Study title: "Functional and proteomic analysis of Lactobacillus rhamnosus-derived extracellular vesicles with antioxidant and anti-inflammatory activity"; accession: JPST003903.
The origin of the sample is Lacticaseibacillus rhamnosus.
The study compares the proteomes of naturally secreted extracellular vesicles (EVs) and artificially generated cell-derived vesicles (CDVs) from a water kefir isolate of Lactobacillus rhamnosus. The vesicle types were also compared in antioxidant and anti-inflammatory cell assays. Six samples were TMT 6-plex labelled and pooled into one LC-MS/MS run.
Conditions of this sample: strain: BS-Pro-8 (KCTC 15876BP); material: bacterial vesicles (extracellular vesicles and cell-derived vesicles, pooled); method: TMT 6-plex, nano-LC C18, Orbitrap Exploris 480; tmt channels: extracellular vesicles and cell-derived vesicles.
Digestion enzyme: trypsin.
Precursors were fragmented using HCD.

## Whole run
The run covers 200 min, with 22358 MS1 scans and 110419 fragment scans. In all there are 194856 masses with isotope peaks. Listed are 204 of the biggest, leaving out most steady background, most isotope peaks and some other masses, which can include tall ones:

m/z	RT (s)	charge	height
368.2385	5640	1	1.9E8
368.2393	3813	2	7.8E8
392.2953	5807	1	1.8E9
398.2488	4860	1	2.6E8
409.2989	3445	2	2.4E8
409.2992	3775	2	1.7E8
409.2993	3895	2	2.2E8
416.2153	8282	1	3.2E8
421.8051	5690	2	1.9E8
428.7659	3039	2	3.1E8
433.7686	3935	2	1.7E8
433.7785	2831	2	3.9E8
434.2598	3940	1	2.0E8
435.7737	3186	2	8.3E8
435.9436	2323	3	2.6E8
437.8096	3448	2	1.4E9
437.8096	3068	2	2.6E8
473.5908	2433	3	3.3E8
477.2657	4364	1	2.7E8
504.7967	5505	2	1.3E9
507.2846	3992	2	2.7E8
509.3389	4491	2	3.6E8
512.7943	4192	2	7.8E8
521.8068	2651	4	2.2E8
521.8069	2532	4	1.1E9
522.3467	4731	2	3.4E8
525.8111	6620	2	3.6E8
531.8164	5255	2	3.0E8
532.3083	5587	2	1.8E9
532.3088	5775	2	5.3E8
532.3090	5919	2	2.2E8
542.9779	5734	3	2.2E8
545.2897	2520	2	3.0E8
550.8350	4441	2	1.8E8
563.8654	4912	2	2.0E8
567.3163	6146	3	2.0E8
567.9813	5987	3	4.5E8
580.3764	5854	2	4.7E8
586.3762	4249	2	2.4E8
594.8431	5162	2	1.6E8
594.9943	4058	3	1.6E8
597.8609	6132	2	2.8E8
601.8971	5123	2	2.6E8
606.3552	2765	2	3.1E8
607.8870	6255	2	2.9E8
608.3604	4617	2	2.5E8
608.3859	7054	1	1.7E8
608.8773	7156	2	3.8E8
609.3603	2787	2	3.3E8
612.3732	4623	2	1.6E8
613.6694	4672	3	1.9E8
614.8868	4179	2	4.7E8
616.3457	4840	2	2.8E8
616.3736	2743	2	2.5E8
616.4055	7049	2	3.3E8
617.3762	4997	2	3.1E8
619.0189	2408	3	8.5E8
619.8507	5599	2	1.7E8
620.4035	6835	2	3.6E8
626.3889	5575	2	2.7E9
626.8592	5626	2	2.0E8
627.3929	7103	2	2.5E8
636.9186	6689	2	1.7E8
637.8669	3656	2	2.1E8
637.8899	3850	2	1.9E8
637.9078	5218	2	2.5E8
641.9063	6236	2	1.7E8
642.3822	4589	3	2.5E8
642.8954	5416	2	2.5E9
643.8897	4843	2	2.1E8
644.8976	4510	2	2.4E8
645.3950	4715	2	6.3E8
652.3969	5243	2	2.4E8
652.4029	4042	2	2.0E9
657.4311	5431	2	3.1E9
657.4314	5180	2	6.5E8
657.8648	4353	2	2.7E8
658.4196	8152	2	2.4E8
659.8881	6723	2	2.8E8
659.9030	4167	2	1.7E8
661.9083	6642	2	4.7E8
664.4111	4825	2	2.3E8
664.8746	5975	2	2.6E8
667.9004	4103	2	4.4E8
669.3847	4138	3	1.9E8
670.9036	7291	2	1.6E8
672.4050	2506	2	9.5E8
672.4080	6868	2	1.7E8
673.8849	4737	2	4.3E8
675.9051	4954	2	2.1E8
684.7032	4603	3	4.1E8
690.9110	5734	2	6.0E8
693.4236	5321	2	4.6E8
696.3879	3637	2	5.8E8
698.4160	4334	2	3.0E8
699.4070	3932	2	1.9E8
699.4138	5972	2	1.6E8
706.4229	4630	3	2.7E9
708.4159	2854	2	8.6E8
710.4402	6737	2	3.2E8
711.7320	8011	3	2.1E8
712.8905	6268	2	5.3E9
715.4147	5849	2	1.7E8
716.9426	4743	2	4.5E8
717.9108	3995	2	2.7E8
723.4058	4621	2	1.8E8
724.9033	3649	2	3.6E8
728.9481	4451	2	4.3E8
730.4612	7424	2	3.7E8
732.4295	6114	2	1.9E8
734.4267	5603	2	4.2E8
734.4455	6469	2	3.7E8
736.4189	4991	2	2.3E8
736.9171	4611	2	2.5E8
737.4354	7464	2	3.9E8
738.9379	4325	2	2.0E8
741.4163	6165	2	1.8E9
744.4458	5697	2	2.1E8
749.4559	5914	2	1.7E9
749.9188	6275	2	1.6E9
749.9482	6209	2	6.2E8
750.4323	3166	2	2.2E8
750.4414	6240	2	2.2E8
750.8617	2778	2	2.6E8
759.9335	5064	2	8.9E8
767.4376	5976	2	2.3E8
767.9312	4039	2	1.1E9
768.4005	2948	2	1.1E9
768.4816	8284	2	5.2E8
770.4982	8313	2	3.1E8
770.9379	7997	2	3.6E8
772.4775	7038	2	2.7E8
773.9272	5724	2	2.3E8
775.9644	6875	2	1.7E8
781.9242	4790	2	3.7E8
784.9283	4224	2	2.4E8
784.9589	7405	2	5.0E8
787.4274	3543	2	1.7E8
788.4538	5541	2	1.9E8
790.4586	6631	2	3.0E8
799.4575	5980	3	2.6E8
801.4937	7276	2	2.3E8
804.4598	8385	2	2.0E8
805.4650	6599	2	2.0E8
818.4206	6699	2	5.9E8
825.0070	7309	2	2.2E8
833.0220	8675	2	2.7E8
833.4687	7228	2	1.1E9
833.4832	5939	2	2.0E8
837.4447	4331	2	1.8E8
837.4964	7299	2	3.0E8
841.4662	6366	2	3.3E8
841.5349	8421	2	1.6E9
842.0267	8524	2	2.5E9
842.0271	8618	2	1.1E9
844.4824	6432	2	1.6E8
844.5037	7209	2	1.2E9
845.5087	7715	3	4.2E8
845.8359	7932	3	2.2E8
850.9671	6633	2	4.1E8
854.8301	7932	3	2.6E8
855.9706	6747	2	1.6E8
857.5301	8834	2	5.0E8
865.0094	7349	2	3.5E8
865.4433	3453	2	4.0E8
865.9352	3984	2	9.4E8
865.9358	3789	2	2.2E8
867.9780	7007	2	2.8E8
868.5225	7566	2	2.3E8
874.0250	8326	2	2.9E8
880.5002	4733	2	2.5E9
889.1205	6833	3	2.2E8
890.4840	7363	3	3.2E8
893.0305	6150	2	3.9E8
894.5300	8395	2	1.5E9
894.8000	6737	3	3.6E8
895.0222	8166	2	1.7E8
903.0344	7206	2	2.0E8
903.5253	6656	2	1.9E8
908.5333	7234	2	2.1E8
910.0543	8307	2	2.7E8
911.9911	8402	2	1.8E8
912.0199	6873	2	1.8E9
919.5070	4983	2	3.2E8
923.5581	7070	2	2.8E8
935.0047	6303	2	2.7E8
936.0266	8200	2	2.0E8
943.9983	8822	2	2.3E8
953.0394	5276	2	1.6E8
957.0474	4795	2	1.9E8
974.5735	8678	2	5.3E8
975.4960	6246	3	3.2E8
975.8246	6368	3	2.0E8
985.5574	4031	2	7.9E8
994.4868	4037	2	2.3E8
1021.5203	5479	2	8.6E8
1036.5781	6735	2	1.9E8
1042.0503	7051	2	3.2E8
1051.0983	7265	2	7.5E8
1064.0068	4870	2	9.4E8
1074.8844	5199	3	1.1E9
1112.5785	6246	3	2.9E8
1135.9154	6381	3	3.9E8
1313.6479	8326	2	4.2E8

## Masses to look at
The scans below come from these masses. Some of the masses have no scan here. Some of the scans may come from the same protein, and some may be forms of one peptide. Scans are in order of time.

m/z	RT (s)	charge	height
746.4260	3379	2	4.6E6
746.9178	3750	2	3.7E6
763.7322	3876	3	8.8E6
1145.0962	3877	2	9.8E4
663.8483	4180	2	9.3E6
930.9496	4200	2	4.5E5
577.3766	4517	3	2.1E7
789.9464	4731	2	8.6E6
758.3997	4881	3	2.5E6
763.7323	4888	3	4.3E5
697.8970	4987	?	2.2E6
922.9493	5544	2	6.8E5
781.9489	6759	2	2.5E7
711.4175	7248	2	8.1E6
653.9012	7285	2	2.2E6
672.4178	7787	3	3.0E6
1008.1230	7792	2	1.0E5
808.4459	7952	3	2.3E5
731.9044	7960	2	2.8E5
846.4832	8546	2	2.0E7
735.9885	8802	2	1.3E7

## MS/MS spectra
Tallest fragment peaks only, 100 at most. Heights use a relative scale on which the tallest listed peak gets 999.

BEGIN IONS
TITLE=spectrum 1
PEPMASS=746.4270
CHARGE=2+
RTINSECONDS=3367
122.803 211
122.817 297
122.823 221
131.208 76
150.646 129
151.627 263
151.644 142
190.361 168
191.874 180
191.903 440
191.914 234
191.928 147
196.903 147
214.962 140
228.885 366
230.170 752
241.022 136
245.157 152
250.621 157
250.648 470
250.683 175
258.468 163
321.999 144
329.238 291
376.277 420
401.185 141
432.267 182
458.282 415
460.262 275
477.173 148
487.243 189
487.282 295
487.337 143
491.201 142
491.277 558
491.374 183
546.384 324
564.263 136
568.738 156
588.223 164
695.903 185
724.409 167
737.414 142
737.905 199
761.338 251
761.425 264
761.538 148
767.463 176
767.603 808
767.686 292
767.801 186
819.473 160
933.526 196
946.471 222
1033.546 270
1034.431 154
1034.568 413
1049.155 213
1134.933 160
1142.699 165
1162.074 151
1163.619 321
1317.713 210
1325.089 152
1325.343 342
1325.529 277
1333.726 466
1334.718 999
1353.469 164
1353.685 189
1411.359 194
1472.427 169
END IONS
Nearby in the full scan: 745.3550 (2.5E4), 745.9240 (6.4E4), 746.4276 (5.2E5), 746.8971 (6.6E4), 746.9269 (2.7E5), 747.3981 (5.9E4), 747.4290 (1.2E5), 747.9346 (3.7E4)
What each peak is: [(376.277, "y_1 +K[TMT6plex]"), (546.384, "y_3 +GI"), (819.473, "y_6 +GSE"), (933.526, "y_7 +N"), (1034.568, "y_8 +T"), (1163.619, "y_9 +E"), (329.238, "b_1 +[TMT6plex]-V"), (458.282, "b_2 +E"), (946.471, "b_7"), (737.414, "prec-H2O^2+"), (737.905, "prec-NH3^2+"), (230.170, "cleaved tag")]
Top hit: [TMT6plex]-VETNGSEGIK[TMT6plex] (0.99)

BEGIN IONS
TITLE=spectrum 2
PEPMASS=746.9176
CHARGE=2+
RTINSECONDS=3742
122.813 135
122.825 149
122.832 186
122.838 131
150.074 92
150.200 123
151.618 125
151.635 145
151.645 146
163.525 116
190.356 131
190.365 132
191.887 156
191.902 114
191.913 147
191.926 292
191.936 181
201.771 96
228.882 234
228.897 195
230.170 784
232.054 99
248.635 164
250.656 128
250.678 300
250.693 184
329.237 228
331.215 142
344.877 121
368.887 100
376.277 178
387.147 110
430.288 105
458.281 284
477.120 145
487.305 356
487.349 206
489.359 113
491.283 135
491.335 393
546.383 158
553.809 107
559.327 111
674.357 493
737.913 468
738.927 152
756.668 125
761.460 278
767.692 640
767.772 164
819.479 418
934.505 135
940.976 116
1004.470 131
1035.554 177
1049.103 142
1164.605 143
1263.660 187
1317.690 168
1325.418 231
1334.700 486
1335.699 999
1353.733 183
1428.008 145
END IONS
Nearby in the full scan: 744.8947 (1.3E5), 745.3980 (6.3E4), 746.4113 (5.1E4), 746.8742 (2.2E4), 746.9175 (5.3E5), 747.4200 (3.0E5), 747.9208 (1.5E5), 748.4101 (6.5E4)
Compared with scan 1, this peptide measures about 0.98 Da heavier. The peaks in common include scan 1's b_1, b_2, y_1, y_3 and y_6. Shifted by that mass: scan 1's y_7 to 934.505, y_8 to 1035.554, y_9 to 1164.605.
What each peak is: [(376.277, "y_1 +K[TMT6plex]"), (489.359, "y_2 +I"), (546.383, "y_3 +G"), (819.479, "y_6 +GSE"), (934.505, "y_7 +N[Deamidated]"), (1035.554, "y_8 +T"), (1164.605, "y_9 +E"), (329.237, "b_1 +[TMT6plex]-V"), (458.281, "b_2 +E"), (559.327, "b_3 +T"), (674.357, "b_4 +N[Deamidated]"), (1004.470, "b_8"), (430.288, "a_2"), (737.913, "prec-H2O^2+"), (230.170, "cleaved tag")]
Top hit: [TMT6plex]-VETN[Deamidated]GSEGIK[TMT6plex] (0.99)

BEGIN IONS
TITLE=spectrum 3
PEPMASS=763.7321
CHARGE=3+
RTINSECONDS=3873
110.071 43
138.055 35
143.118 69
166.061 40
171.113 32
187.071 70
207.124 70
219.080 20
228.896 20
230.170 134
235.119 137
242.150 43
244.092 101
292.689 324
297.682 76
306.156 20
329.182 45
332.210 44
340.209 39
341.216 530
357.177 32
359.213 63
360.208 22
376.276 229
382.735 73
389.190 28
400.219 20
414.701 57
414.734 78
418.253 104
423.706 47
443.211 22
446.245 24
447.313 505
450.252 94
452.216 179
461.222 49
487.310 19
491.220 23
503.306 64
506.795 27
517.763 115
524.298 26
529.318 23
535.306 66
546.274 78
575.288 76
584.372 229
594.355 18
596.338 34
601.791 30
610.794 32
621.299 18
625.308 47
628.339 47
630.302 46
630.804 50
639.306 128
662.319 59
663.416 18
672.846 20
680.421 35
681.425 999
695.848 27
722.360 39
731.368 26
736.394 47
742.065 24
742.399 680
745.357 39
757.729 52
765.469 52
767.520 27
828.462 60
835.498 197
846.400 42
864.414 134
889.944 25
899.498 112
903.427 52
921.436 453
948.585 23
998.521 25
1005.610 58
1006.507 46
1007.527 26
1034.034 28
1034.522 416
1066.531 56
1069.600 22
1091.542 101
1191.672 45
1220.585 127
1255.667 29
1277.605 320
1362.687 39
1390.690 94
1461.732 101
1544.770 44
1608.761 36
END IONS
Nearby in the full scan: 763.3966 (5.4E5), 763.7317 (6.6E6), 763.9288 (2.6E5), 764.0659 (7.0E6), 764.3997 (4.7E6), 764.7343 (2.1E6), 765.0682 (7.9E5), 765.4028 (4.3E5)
What each peak is: [(376.276, "y_1 +K[TMT6plex]"), (447.313, "y_2 +A"), (584.372, "y_3 +H"), (292.689, "y_3^2+"), (681.425, "y_4 +P"), (341.216, "y_4^2+"), (828.462, "y_5 +M[Oxidation]"), (414.734, "y_5^2+"), (899.498, "y_6 +A"), (450.252, "y_6^2+"), (506.795, "y_7^2+ +I"), (1069.600, "y_8 +G"), (535.306, "y_8^2+"), (1255.667, "y_10 +GE"), (628.339, "y_10^2+"), (359.213, "b_1 +[TMT6plex]-E"), (446.245, "b_2 +S"), (575.288, "b_3 +E"), (662.319, "b_4 +S"), (864.414, "b_6 +TT"), (921.436, "b_7 +G"), (1034.522, "b_8 +I"), (1091.542, "b_9 +G"), (1220.585, "b_10 +E"), (1277.605, "b_11 +G"), (1390.690, "b_12 +I"), (1461.732, "b_13 +A"), (1608.761, "b_14 +M[Oxidation]"), (663.416, "y_4-H2O"), (382.735, "y_5-CH4SO^2+"), (835.498, "y_6-CH4SO"), (948.585, "y_7-CH4SO"), (1005.610, "y_8-CH4SO"), (503.306, "y_8-CH4SO^2+"), (1191.672, "y_10-CH4SO"), (596.338, "y_10-CH4SO^2+"), (745.357, "b_5-H2O"), (846.400, "b_6-H2O"), (903.427, "b_7-H2O"), (1544.770, "b_14-CH4SO"), (418.253, "a_2"), (1362.687, "a_12"), (742.399, "prec-CH4SO^3+"), (757.729, "prec-H2O^3+"), (143.118, "internal GI-CO"), (171.113, "internal GI"), (187.071, "internal GE"), (207.124, "internal PH-CO"), (219.080, "internal AM[Oxidation]"), (235.119, "internal PH"), (242.150, "internal GIA"), (244.092, "internal GEG"), (306.156, "internal PHA"), (329.182, "internal TGIG"), (357.177, "internal GIGE"), (110.071, "Imm-H"), (230.170, "cleaved tag")]
Top hit: [TMT6plex]-ESESTTGIGEGIAM[Oxidation]PHAK[TMT6plex] (0.99)

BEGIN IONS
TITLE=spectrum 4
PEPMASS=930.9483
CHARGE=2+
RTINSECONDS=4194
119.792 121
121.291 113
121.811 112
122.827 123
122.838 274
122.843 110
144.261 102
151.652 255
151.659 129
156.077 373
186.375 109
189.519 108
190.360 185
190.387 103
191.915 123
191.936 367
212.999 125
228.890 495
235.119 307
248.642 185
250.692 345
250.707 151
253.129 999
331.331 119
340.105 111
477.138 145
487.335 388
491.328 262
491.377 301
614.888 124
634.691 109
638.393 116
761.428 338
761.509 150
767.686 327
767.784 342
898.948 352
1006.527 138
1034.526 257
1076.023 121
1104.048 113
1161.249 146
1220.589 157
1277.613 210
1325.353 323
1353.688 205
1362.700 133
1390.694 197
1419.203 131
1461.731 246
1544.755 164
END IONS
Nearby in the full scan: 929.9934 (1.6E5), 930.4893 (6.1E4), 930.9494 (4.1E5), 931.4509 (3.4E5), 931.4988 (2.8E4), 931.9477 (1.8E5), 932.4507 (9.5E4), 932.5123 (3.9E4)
Against scan 3, the neutral mass is about 428.29 Da lighter. The peaks in common include that scan's b_8, b_10, b_11, b_12 and b_13. Moved by the same mass: that scan's y_3 to 156.077 (y_1 here), y_4 to 253.129 (y_2 here).
What each peak is: [(156.077, "y_1 +H"), (253.129, "y_2 +P"), (1034.526, "b_8"), (1220.589, "b_10 +GE"), (1277.613, "b_11 +G"), (1390.694, "b_12 +I"), (1461.731, "b_13 +A"), (235.119, "y_2-H2O"), (1006.527, "a_8"), (1362.700, "a_12"), (898.948, "prec-CH4SO^2+")]
Top hit: [TMT6plex]-ESESTTGIGEGIAM[Oxidation]PH (0.85) or another sequence or form (0.15)

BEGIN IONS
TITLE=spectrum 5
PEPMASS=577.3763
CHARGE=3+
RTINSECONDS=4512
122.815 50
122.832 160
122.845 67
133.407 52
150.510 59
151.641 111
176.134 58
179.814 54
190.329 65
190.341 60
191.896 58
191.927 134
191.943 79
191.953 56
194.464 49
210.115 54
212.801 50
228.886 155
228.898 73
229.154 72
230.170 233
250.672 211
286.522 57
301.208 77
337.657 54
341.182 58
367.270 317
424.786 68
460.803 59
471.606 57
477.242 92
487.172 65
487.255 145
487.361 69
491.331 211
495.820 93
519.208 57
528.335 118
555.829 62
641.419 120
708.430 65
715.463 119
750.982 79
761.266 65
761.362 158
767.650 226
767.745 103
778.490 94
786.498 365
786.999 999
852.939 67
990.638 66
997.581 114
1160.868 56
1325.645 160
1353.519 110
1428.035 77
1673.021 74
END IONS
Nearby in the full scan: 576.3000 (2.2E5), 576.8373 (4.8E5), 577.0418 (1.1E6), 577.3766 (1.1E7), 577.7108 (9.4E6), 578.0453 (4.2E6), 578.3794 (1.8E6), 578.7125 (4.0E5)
What each peak is: [(367.270, "y_2^2+ +K[TMT6plex]K[TMT6plex]"), (424.786, "y_3^2+ +D"), (990.638, "y_5 +AA"), (495.820, "y_5^2+"), (715.463, "y_10^2+"), (301.208, "b_1 +[TMT6plex]-A"), (528.335, "b_4 +AGV"), (641.419, "b_5 +I"), (997.581, "b_9"), (230.170, "cleaved tag")]
Top hit: [TMT6plex]-AAGVIVAADK[TMT6plex]K[TMT6plex] (0.99)

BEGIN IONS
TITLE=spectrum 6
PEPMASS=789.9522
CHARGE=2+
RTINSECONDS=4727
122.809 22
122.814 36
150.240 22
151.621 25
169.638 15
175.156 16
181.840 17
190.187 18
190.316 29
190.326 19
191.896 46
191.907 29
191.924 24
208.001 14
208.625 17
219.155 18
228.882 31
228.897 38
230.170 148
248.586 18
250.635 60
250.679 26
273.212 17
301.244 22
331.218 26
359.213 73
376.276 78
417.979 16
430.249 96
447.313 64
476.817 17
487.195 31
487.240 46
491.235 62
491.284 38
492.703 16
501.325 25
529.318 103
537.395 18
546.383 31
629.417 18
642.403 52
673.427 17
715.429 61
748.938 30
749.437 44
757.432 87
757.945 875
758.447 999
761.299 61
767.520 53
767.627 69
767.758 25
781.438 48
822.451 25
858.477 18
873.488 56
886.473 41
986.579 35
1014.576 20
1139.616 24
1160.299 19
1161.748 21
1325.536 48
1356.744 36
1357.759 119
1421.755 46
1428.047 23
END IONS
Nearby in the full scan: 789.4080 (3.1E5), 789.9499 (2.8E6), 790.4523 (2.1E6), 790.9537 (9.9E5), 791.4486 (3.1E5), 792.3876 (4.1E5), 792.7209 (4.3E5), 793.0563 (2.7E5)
What each peak is: [(376.276, "y_1 +K[TMT6plex]"), (447.313, "y_2 +A"), (546.383, "y_3 +V"), (359.213, "b_1 +[TMT6plex]-E"), (430.249, "b_2 +A"), (529.318, "b_3 +V"), (642.403, "b_4 +I"), (757.432, "b_5 +D"), (886.473, "b_6 +E"), (629.417, "y_4-CH4SO"), (873.488, "y_6-CH4SO"), (986.579, "y_7-CH4SO"), (1139.616, "b_9-CH4SO"), (331.218, "a_1"), (501.325, "a_3"), (858.477, "a_6"), (757.945, "prec-CH4SO^2+"), (781.438, "prec-NH3^2+"), (230.170, "cleaved tag"), (758.447, "prec-CH4SO^2+ 13C")]
Top hit: [TMT6plex]-EAVIDEM[Oxidation]VAK[TMT6plex] (0.90)

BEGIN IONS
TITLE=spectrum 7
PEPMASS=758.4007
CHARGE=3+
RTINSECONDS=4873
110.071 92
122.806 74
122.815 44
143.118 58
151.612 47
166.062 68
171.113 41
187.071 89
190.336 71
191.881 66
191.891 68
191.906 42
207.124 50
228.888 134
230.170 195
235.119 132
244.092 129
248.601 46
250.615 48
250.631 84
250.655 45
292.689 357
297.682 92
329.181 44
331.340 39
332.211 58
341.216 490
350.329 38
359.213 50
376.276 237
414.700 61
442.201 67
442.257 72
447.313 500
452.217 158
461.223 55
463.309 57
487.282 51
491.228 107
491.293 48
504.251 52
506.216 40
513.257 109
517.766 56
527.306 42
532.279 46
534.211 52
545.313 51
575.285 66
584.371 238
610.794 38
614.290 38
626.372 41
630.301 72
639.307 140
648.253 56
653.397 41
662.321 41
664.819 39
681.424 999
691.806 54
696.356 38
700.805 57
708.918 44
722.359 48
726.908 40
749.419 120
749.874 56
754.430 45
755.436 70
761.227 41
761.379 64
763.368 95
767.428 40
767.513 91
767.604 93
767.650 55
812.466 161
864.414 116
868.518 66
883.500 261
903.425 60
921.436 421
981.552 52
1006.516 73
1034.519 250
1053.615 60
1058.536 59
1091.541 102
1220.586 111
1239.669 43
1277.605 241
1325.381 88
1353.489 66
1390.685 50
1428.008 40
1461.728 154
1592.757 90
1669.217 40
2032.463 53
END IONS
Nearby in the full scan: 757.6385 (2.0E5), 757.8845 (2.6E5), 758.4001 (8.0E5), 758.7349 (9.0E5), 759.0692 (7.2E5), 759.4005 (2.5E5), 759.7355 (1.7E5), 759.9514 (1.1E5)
Against scan 3, the neutral mass is about 15.99 Da lighter. The peaks in common include scan 3's b_12, b_13, y_1, y_2, y_3, y_3^2+, y_4 and y_4^2+. Moved by the same mass, divided by the ion's charge: scan 3's b_14 to 1592.757, y_5 to 812.466, y_6 to 883.500, y_6^2+ to 442.257, y_8 to 1053.615.
What each peak is: [(376.276, "y_1 +K[TMT6plex]"), (447.313, "y_2 +A"), (584.371, "y_3 +H"), (292.689, "y_3^2+"), (681.424, "y_4 +P"), (341.216, "y_4^2+"), (812.466, "y_5 +M"), (883.500, "y_6 +A"), (442.257, "y_6^2+"), (1053.615, "y_8 +GI"), (527.306, "y_8^2+"), (1239.669, "y_10 +GE"), (359.213, "b_1 +[TMT6plex]-E"), (575.285, "b_3 +SE"), (662.321, "b_4 +S"), (763.368, "b_5 +T"), (864.414, "b_6 +T"), (921.436, "b_7 +G"), (1034.519, "b_8 +I"), (1091.541, "b_9 +G"), (1220.586, "b_10 +E"), (1277.605, "b_11 +G"), (1390.685, "b_12 +I"), (1461.728, "b_13 +A"), (1592.757, "b_14 +M"), (903.425, "b_7-H2O"), (143.118, "internal GI-CO"), (171.113, "internal GI"), (187.071, "internal GE"), (207.124, "internal PH-CO"), (235.119, "internal PH"), (244.092, "internal GEG"), (329.181, "internal TGIG"), (110.071, "Imm-H"), (230.170, "cleaved tag")]
Top hit: [TMT6plex]-ESESTTGIGEGIAMPHAK[TMT6plex] (0.99)

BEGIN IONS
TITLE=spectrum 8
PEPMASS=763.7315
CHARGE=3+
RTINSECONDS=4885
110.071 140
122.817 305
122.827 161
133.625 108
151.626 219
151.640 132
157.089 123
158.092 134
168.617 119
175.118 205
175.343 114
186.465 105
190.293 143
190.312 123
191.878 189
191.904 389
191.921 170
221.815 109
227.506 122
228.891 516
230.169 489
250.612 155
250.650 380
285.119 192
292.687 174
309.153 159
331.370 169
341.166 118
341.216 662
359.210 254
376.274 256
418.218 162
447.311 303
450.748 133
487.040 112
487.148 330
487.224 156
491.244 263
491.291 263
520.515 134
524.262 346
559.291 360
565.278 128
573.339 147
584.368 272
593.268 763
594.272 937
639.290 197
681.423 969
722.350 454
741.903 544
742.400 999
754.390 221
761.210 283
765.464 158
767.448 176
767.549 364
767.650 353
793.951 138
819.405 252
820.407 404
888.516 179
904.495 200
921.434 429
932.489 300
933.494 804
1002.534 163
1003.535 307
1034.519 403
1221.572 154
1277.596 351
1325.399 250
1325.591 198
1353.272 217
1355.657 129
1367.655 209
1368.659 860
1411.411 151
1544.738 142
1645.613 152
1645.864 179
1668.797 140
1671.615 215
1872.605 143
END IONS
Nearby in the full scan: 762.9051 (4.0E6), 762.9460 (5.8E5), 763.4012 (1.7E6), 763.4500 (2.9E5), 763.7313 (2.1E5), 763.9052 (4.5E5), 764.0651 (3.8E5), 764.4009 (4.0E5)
The same precursor as scan 3, but 17 min later. Shared peaks include that scan's b_8, b_11, y_1, y_2, y_3, y_3^2+, y_4 and y_4^2+.
What each peak is: [(376.274, "y_1 +K[TMT6plex]"), (447.311, "y_2 +A"), (584.368, "y_3 +H"), (292.687, "y_3^2+"), (681.423, "y_4 +P"), (341.216, "y_4^2+"), (359.210, "b_1 +[TMT6plex]-E"), (921.434, "b_7"), (1034.519, "b_8 +I"), (1277.596, "b_11 +GEG"), (742.400, "prec-CH4SO^3+"), (110.071, "Imm-H"), (230.169, "cleaved tag")]
Top hit: [TMT6plex]-ESESTTGIGEGIAM[Oxidation]PHAK[TMT6plex] (0.90)

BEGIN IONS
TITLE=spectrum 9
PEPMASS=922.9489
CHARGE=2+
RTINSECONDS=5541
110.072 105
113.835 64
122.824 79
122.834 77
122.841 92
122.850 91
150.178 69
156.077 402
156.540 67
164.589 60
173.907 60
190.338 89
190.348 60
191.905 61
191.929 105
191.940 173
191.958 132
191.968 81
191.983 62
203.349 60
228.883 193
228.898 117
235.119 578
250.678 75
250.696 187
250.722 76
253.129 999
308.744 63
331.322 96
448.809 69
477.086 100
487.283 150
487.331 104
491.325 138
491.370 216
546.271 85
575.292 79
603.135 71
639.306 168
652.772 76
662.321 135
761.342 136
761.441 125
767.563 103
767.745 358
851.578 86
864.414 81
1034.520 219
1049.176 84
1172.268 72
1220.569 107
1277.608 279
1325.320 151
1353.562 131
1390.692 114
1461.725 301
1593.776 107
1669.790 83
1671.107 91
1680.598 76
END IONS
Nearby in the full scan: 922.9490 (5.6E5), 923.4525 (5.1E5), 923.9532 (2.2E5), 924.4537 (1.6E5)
Compared with scan 4, this peptide measures about 16.00 Da lighter. The peaks in common include that scan's b_8, b_11, b_12, b_13, y_1 and y_2.
What each peak is: [(156.077, "y_1 +H"), (253.129, "y_2 +P"), (575.292, "b_3 +[TMT6plex]-ESE"), (662.321, "b_4 +S"), (864.414, "b_6 +TT"), (1034.520, "b_8 +GI"), (1277.608, "b_11 +GEG"), (1390.692, "b_12 +I"), (1461.725, "b_13 +A"), (235.119, "y_2-H2O"), (110.072, "Imm-H")]
Top hit: [TMT6plex]-ESESTTGIGEGIAMPH (0.99)

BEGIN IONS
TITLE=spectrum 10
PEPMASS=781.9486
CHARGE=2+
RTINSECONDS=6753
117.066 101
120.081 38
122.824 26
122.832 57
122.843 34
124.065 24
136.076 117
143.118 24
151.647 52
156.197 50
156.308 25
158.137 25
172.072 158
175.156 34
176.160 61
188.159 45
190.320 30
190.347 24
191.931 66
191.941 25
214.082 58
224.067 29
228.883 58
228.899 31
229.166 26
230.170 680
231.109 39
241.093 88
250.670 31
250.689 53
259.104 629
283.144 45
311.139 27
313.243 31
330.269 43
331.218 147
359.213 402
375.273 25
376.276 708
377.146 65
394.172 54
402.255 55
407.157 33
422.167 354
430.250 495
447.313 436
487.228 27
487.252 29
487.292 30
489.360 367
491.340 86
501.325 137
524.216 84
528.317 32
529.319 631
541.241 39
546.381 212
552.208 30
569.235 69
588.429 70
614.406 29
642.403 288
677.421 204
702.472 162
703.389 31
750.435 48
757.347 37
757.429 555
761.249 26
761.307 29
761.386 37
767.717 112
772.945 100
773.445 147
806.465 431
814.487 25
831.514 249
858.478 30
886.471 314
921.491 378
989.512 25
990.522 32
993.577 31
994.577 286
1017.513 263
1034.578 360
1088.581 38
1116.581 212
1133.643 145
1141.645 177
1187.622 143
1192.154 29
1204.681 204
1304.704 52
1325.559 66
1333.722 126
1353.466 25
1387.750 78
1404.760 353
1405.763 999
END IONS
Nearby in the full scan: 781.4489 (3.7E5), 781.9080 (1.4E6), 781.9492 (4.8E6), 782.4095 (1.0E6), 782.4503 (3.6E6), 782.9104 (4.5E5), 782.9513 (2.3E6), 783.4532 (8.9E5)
Compared with scan 6, this peptide measures about 16.01 Da lighter. The peaks in common include that scan's b_2, b_3, b_4, b_5, b_6, y_1, y_2 and y_3.
What each peak is: [(376.276, "y_1 +K[TMT6plex]"), (447.313, "y_2 +A"), (546.381, "y_3 +V"), (677.421, "y_4 +M"), (806.465, "y_5 +E"), (921.491, "y_6 +D"), (1034.578, "y_7 +I"), (1133.643, "y_8 +V"), (1204.681, "y_9 +A"), (359.213, "b_1 +[TMT6plex]-E"), (430.250, "b_2 +A"), (529.319, "b_3 +V"), (642.403, "b_4 +I"), (757.429, "b_5 +D"), (886.471, "b_6 +E"), (1017.513, "b_7 +M"), (1116.581, "b_8 +V"), (1187.622, "b_9 +A"), (331.218, "a_1"), (402.255, "a_2"), (501.325, "a_3"), (614.406, "a_4"), (858.478, "a_6"), (989.512, "a_7"), (1088.581, "a_8"), (772.945, "prec-H2O^2+"), (230.170, "cleaved tag"), (773.445, "prec-H2O^2+ 13C")]
Top hit: [TMT6plex]-EAVIDEMVAK[TMT6plex] (0.99)

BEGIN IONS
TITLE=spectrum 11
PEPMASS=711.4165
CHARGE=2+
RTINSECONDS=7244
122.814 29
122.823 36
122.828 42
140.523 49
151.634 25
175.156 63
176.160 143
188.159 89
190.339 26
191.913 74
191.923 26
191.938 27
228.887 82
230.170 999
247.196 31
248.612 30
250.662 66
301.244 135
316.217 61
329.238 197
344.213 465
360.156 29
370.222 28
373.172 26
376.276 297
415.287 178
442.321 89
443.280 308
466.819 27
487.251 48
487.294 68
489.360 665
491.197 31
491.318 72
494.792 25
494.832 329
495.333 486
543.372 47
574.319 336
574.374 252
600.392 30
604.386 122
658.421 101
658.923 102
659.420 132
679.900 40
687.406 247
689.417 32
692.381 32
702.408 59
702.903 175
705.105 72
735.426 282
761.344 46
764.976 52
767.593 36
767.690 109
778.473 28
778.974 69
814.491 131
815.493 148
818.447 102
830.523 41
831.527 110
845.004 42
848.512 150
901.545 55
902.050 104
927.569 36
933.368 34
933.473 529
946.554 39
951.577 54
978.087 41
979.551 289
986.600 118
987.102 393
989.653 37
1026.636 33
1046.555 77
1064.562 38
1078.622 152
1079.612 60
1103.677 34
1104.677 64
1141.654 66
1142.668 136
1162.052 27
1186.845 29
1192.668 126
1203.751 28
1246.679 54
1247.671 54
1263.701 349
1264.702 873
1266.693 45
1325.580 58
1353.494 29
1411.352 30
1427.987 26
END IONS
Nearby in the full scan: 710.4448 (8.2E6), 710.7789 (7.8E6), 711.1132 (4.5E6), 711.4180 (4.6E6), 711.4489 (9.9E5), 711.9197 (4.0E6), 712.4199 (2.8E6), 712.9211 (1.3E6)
What each peak is: [(376.276, "y_1 +K[TMT6plex]"), (489.360, "y_2 +L"), (604.386, "y_3 +D"), (735.426, "y_4 +M"), (848.512, "y_5 +I"), (979.551, "y_6 +M"), (1078.622, "y_7 +V"), (344.213, "b_1 +[TMT6plex]-N"), (443.280, "b_2 +V"), (574.319, "b_3 +M"), (687.406, "b_4 +I"), (818.447, "b_5 +M"), (933.473, "b_6 +D"), (1046.555, "b_7 +L"), (316.217, "a_1"), (415.287, "a_2"), (702.408, "prec-H2O^2+"), (702.903, "prec-NH3^2+"), (360.156, "internal IMD"), (491.197, "internal MIMD"), (230.170, "cleaved tag")]
Top hit: [TMT6plex]-NVMIMDLK[TMT6plex] (0.99)

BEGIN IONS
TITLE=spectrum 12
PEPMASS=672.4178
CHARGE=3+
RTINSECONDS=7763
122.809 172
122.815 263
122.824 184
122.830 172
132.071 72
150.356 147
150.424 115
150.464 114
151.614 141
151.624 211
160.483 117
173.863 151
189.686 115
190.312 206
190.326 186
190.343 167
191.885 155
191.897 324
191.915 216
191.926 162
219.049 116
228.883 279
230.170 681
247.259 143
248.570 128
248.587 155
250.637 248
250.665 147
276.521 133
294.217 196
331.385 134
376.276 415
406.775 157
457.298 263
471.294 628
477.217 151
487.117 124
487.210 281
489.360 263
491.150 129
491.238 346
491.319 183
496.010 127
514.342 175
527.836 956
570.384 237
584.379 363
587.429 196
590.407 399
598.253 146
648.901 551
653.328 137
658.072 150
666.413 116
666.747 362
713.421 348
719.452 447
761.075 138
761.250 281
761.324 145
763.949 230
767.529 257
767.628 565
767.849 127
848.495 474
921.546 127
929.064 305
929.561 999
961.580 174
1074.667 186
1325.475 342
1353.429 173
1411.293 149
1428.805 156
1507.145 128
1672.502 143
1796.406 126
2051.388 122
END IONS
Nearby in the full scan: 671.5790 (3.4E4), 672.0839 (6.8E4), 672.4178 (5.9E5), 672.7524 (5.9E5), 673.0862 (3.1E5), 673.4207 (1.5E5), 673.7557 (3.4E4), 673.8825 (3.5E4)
What each peak is: [(376.276, "y_1 +K[TMT6plex]"), (489.360, "y_2 +L"), (590.407, "y_3 +T"), (719.452, "y_4 +E"), (848.495, "y_5 +E"), (961.580, "y_6 +I"), (1074.667, "y_7 +L"), (1428.805, "y_10 +PQE"), (587.429, "b_1 +[TMT6plex]-K[TMT6plex]"), (294.217, "b_1^2+"), (406.775, "b_3^2+ +PQ"), (471.294, "b_4^2+ +E"), (527.836, "b_5^2+ +L"), (584.379, "b_6^2+ +I"), (648.901, "b_7^2+ +E"), (713.421, "b_8^2+ +E"), (763.949, "b_9^2+ +T"), (666.413, "prec-H2O^3+"), (666.747, "prec-NH3^3+"), (230.170, "cleaved tag")]
Top hit: [TMT6plex]-K[TMT6plex]PQELIEETLK[TMT6plex] (0.99)

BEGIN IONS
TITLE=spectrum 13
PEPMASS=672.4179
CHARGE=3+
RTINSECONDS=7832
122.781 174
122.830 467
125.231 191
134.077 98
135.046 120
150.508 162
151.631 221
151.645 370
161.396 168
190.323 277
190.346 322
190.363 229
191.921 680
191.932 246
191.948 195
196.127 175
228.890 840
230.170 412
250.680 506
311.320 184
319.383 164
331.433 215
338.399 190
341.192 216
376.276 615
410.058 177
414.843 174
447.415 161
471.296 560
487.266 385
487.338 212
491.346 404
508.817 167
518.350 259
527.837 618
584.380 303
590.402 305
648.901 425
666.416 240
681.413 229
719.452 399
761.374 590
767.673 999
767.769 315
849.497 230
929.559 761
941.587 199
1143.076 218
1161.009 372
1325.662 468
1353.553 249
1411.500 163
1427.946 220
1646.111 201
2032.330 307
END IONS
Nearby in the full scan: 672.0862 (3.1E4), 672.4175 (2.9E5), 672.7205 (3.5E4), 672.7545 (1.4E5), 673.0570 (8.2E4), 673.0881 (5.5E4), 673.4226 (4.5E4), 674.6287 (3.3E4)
The same precursor as scan 12. Shared peaks include scan 12's b_4^2+, b_5^2+, b_6^2+, b_7^2+, y_1, y_3 and y_4.
What each peak is: [(376.276, "y_1 +K[TMT6plex]"), (590.402, "y_3 +TL"), (719.452, "y_4 +E"), (941.587, "b_4"), (471.296, "b_4^2+"), (527.837, "b_5^2+ +L"), (584.380, "b_6^2+ +I"), (648.901, "b_7^2+ +E"), (666.416, "prec-H2O^3+"), (230.170, "cleaved tag")]
Top hit: [TMT6plex]-K[TMT6plex]PQELIEETLK[TMT6plex] (0.99)

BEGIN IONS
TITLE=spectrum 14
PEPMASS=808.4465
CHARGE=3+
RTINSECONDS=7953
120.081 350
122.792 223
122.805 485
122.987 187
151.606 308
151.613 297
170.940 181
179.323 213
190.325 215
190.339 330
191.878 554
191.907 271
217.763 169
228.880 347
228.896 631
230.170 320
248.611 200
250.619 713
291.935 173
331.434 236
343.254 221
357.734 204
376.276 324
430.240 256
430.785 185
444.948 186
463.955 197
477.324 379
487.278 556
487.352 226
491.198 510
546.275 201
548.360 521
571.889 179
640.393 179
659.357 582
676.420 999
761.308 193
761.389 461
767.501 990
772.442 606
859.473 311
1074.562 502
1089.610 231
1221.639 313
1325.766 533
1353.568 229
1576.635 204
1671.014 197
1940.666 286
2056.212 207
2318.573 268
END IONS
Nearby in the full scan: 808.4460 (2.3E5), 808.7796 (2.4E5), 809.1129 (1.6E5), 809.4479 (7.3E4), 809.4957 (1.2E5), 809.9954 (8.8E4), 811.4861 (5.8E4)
What each peak is: [(376.276, "y_1 +K[TMT6plex]"), (477.324, "y_2 +T"), (548.360, "y_3 +A"), (676.420, "y_4 +Q"), (1089.610, "y_8"), (546.275, "b_3 +[TMT6plex]-DSN"), (659.357, "b_4 +L"), (772.442, "b_5 +L"), (859.473, "b_6 +S"), (1074.562, "b_8 +SQ"), (1221.639, "b_9 +F"), (120.081, "Imm-F"), (230.170, "cleaved tag")]
Top hit: [TMT6plex]-DSNLLSSQFIDANIQATK[TMT6plex] (0.99)

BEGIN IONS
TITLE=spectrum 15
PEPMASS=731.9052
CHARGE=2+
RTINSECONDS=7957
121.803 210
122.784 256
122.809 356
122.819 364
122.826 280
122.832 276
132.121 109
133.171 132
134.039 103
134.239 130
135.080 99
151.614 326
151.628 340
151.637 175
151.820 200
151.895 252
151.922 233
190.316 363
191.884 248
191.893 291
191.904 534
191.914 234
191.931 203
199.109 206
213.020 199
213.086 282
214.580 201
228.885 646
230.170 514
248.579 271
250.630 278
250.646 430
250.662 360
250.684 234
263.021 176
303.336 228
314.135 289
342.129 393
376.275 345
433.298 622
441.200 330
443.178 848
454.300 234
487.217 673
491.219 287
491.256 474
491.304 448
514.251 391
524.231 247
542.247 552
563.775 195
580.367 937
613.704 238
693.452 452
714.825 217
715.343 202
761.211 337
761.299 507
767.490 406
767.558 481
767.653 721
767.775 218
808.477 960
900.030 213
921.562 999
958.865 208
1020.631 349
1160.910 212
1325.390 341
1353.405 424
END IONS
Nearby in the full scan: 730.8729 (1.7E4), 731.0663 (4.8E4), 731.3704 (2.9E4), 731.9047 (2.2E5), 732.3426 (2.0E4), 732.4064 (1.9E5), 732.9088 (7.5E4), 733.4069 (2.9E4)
What each peak is: [(376.275, "y_1 +K[TMT6plex]"), (433.298, "y_2 +G"), (580.367, "y_3 +F"), (693.452, "y_4 +L"), (808.477, "y_5 +D"), (921.562, "y_6 +I"), (1020.631, "y_7 +V"), (199.109, "b_2 +TP"), (314.135, "b_3 +D"), (443.178, "b_4 +E"), (542.247, "b_5 +V"), (524.231, "b_5-H2O"), (514.251, "a_5"), (342.129, "internal PDE"), (441.200, "internal PDEV"), (230.170, "cleaved tag")]
Top hit: TPDEVIDLFGK[TMT6plex] (0.99)

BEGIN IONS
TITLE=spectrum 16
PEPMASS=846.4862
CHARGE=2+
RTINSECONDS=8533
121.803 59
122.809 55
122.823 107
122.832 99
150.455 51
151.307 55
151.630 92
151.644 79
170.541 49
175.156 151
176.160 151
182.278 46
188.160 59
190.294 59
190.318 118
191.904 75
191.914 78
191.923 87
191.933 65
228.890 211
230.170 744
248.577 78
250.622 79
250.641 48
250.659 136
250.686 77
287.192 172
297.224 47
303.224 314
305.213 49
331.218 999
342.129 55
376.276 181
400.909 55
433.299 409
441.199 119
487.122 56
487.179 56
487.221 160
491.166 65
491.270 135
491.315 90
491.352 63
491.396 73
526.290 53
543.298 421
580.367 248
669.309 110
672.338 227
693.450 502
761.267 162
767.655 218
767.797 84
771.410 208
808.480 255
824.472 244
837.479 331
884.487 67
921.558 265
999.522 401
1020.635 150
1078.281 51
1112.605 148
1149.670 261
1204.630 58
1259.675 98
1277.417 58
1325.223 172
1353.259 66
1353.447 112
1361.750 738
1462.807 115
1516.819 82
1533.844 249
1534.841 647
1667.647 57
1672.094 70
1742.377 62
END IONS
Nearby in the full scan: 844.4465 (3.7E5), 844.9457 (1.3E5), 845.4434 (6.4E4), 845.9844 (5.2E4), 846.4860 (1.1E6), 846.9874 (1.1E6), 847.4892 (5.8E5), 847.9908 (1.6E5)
Relative to scan 15, this peptide measures about 229.16 Da heavier. Recurring here: that scan's y_1, y_2, y_3, y_4, y_5, y_6 and y_7. Moved by the same mass: that scan's b_3 to 543.298, b_4 to 672.338, b_5 to 771.410.
What each peak is: [(376.276, "y_1 +K[TMT6plex]"), (433.299, "y_2 +G"), (580.367, "y_3 +F"), (693.450, "y_4 +L"), (808.480, "y_5 +D"), (921.558, "y_6 +I"), (1020.635, "y_7 +V"), (1149.670, "y_8 +E"), (1361.750, "y_10 +PD"), (331.218, "b_1 +[TMT6plex]-T"), (543.298, "b_3 +PD"), (672.338, "b_4 +E"), (771.410, "b_5 +V"), (884.487, "b_6 +I"), (999.522, "b_7 +D"), (1112.605, "b_8 +L"), (1259.675, "b_9 +F"), (303.224, "a_1"), (837.479, "prec-H2O^2+"), (342.129, "internal PDE"), (441.199, "internal PDEV"), (669.309, "internal PDEVID"), (230.170, "cleaved tag")]
Top hit: [TMT6plex]-TPDEVIDLFGK[TMT6plex] (0.99)

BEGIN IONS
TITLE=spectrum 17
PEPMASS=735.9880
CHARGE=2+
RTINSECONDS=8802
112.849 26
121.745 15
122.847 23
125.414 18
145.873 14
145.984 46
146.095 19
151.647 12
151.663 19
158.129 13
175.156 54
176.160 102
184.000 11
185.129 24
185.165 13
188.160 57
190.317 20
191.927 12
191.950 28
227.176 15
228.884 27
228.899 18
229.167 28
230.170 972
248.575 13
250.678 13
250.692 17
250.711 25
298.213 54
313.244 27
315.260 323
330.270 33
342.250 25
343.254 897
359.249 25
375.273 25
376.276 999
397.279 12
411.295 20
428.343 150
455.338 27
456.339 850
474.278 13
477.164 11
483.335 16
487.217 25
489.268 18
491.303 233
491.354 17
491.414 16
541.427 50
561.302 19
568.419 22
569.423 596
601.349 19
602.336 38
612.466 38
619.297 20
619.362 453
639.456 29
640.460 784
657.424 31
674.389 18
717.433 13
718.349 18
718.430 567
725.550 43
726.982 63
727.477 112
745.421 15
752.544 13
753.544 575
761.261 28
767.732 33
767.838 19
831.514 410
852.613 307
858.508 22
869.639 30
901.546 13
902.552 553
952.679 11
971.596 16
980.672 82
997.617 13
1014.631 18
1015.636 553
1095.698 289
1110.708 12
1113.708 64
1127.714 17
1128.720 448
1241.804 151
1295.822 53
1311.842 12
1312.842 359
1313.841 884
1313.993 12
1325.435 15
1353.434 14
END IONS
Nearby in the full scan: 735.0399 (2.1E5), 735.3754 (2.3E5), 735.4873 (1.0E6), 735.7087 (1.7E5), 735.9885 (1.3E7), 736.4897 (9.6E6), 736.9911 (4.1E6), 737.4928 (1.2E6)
What each peak is: [(376.276, "y_1 +K[TMT6plex]"), (491.303, "y_2 +D"), (619.362, "y_3 +Q"), (718.430, "y_4 +V"), (831.514, "y_5 +I"), (902.552, "y_6 +A"), (1015.636, "y_7 +L"), (1128.720, "y_8 +I"), (343.254, "b_1 +[TMT6plex]-L"), (456.339, "b_2 +I"), (569.423, "b_3 +L"), (640.460, "b_4 +A"), (753.544, "b_5 +I"), (852.613, "b_6 +V"), (980.672, "b_7 +Q"), (1095.698, "b_8 +D"), (359.249, "y_1-NH3"), (474.278, "y_2-NH3"), (601.349, "y_3-H2O"), (602.336, "y_3-NH3"), (997.617, "y_7-H2O"), (1110.708, "y_8-H2O"), (315.260, "a_1"), (428.343, "a_2"), (541.427, "a_3"), (612.466, "a_4"), (725.550, "a_5"), (952.679, "a_7"), (726.982, "prec-H2O^2+"), (727.477, "prec-NH3^2+"), (185.129, "internal LA"), (227.176, "internal IL"), (298.213, "internal ILA"), (397.279, "internal LAIV"), (411.295, "internal ILAI"), (230.170, "cleaved tag")]
Top hit: [TMT6plex]-LILAIVQDK[TMT6plex] (0.99)

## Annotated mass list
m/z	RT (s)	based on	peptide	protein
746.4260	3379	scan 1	[TMT6plex]-VETNGSEGIK[TMT6plex]	PTS fructose transporter subunit IIC (A0A179X3F8)
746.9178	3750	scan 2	[TMT6plex]-VETN[Deamidated]GSEGIK[TMT6plex]	PTS fructose transporter subunit IIC (A0A179X3F8)
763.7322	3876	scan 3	[TMT6plex]-ESESTTGIGEGIAM[Oxidation]PHAK[TMT6plex]	PTS fructose transporter subunit IIC (A0A179X3F8)
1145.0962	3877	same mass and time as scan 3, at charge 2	[TMT6plex]-ESESTTGIGEGIAM[Oxidation]PHAK[TMT6plex]	PTS fructose transporter subunit IIC (A0A179X3F8)
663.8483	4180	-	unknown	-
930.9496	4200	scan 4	[TMT6plex]-ESESTTGIGEGIAM[Oxidation]PH	PTS fructose transporter subunit IIC (A0A179X3F8)
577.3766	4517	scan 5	[TMT6plex]-AAGVIVAADK[TMT6plex]K[TMT6plex]	PTS fructose transporter subunit IIC (A0A179X3F8)
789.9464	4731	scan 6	[TMT6plex]-EAVIDEM[Oxidation]VAK[TMT6plex]	PTS fructose transporter subunit IIC (A0A179X3F8)
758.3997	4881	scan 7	[TMT6plex]-ESESTTGIGEGIAMPHAK[TMT6plex]	PTS fructose transporter subunit IIC (A0A179X3F8)
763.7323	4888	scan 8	[TMT6plex]-ESESTTGIGEGIAM[Oxidation]PHAK[TMT6plex]	PTS fructose transporter subunit IIC (A0A179X3F8)
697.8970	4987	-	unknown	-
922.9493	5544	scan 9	[TMT6plex]-ESESTTGIGEGIAMPH	PTS fructose transporter subunit IIC (A0A179X3F8)
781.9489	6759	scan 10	[TMT6plex]-EAVIDEMVAK[TMT6plex]	PTS fructose transporter subunit IIC (A0A179X3F8)
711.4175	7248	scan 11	[TMT6plex]-NVMIMDLK[TMT6plex]	PTS fructose transporter subunit IIC (A0A179X3F8)
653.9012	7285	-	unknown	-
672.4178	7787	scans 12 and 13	[TMT6plex]-K[TMT6plex]PQELIEETLK[TMT6plex]	PTS fructose transporter subunit IIC (A0A179X3F8)
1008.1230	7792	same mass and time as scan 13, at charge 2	[TMT6plex]-K[TMT6plex]PQELIEETLK[TMT6plex]	PTS fructose transporter subunit IIC (A0A179X3F8)
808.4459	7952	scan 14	[TMT6plex]-DSNLLSSQFIDANIQATK[TMT6plex]	Cyclic-di-AMP receptor (A0A0D6U5V5)
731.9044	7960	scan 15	TPDEVIDLFGK[TMT6plex]	PTS fructose transporter subunit IIC (A0A179X3F8)
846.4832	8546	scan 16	[TMT6plex]-TPDEVIDLFGK[TMT6plex]	PTS fructose transporter subunit IIC (A0A179X3F8)
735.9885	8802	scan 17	[TMT6plex]-LILAIVQDK[TMT6plex]	Cyclic-di-AMP receptor (A0A0D6U5V5)

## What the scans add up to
- Scans 1, 2, 3, 4, 5, 6, 7, 8, 9, 10, 11, 12, 13, 15 and 16: 8 peptides of PTS fructose transporter subunit IIC (BWR10_06485, A0A179X3F8). These scans cover residues 10-17, 22-31, 52-69, 138-148, 223-232, 243-253 and 275-285 of its 657 residues.
- Scans 14 and 17: 2 peptides of Cyclic-di-AMP receptor (BWR10_10800, A0A0D6U5V5). These scans cover residues 3-29 of its 109 residues.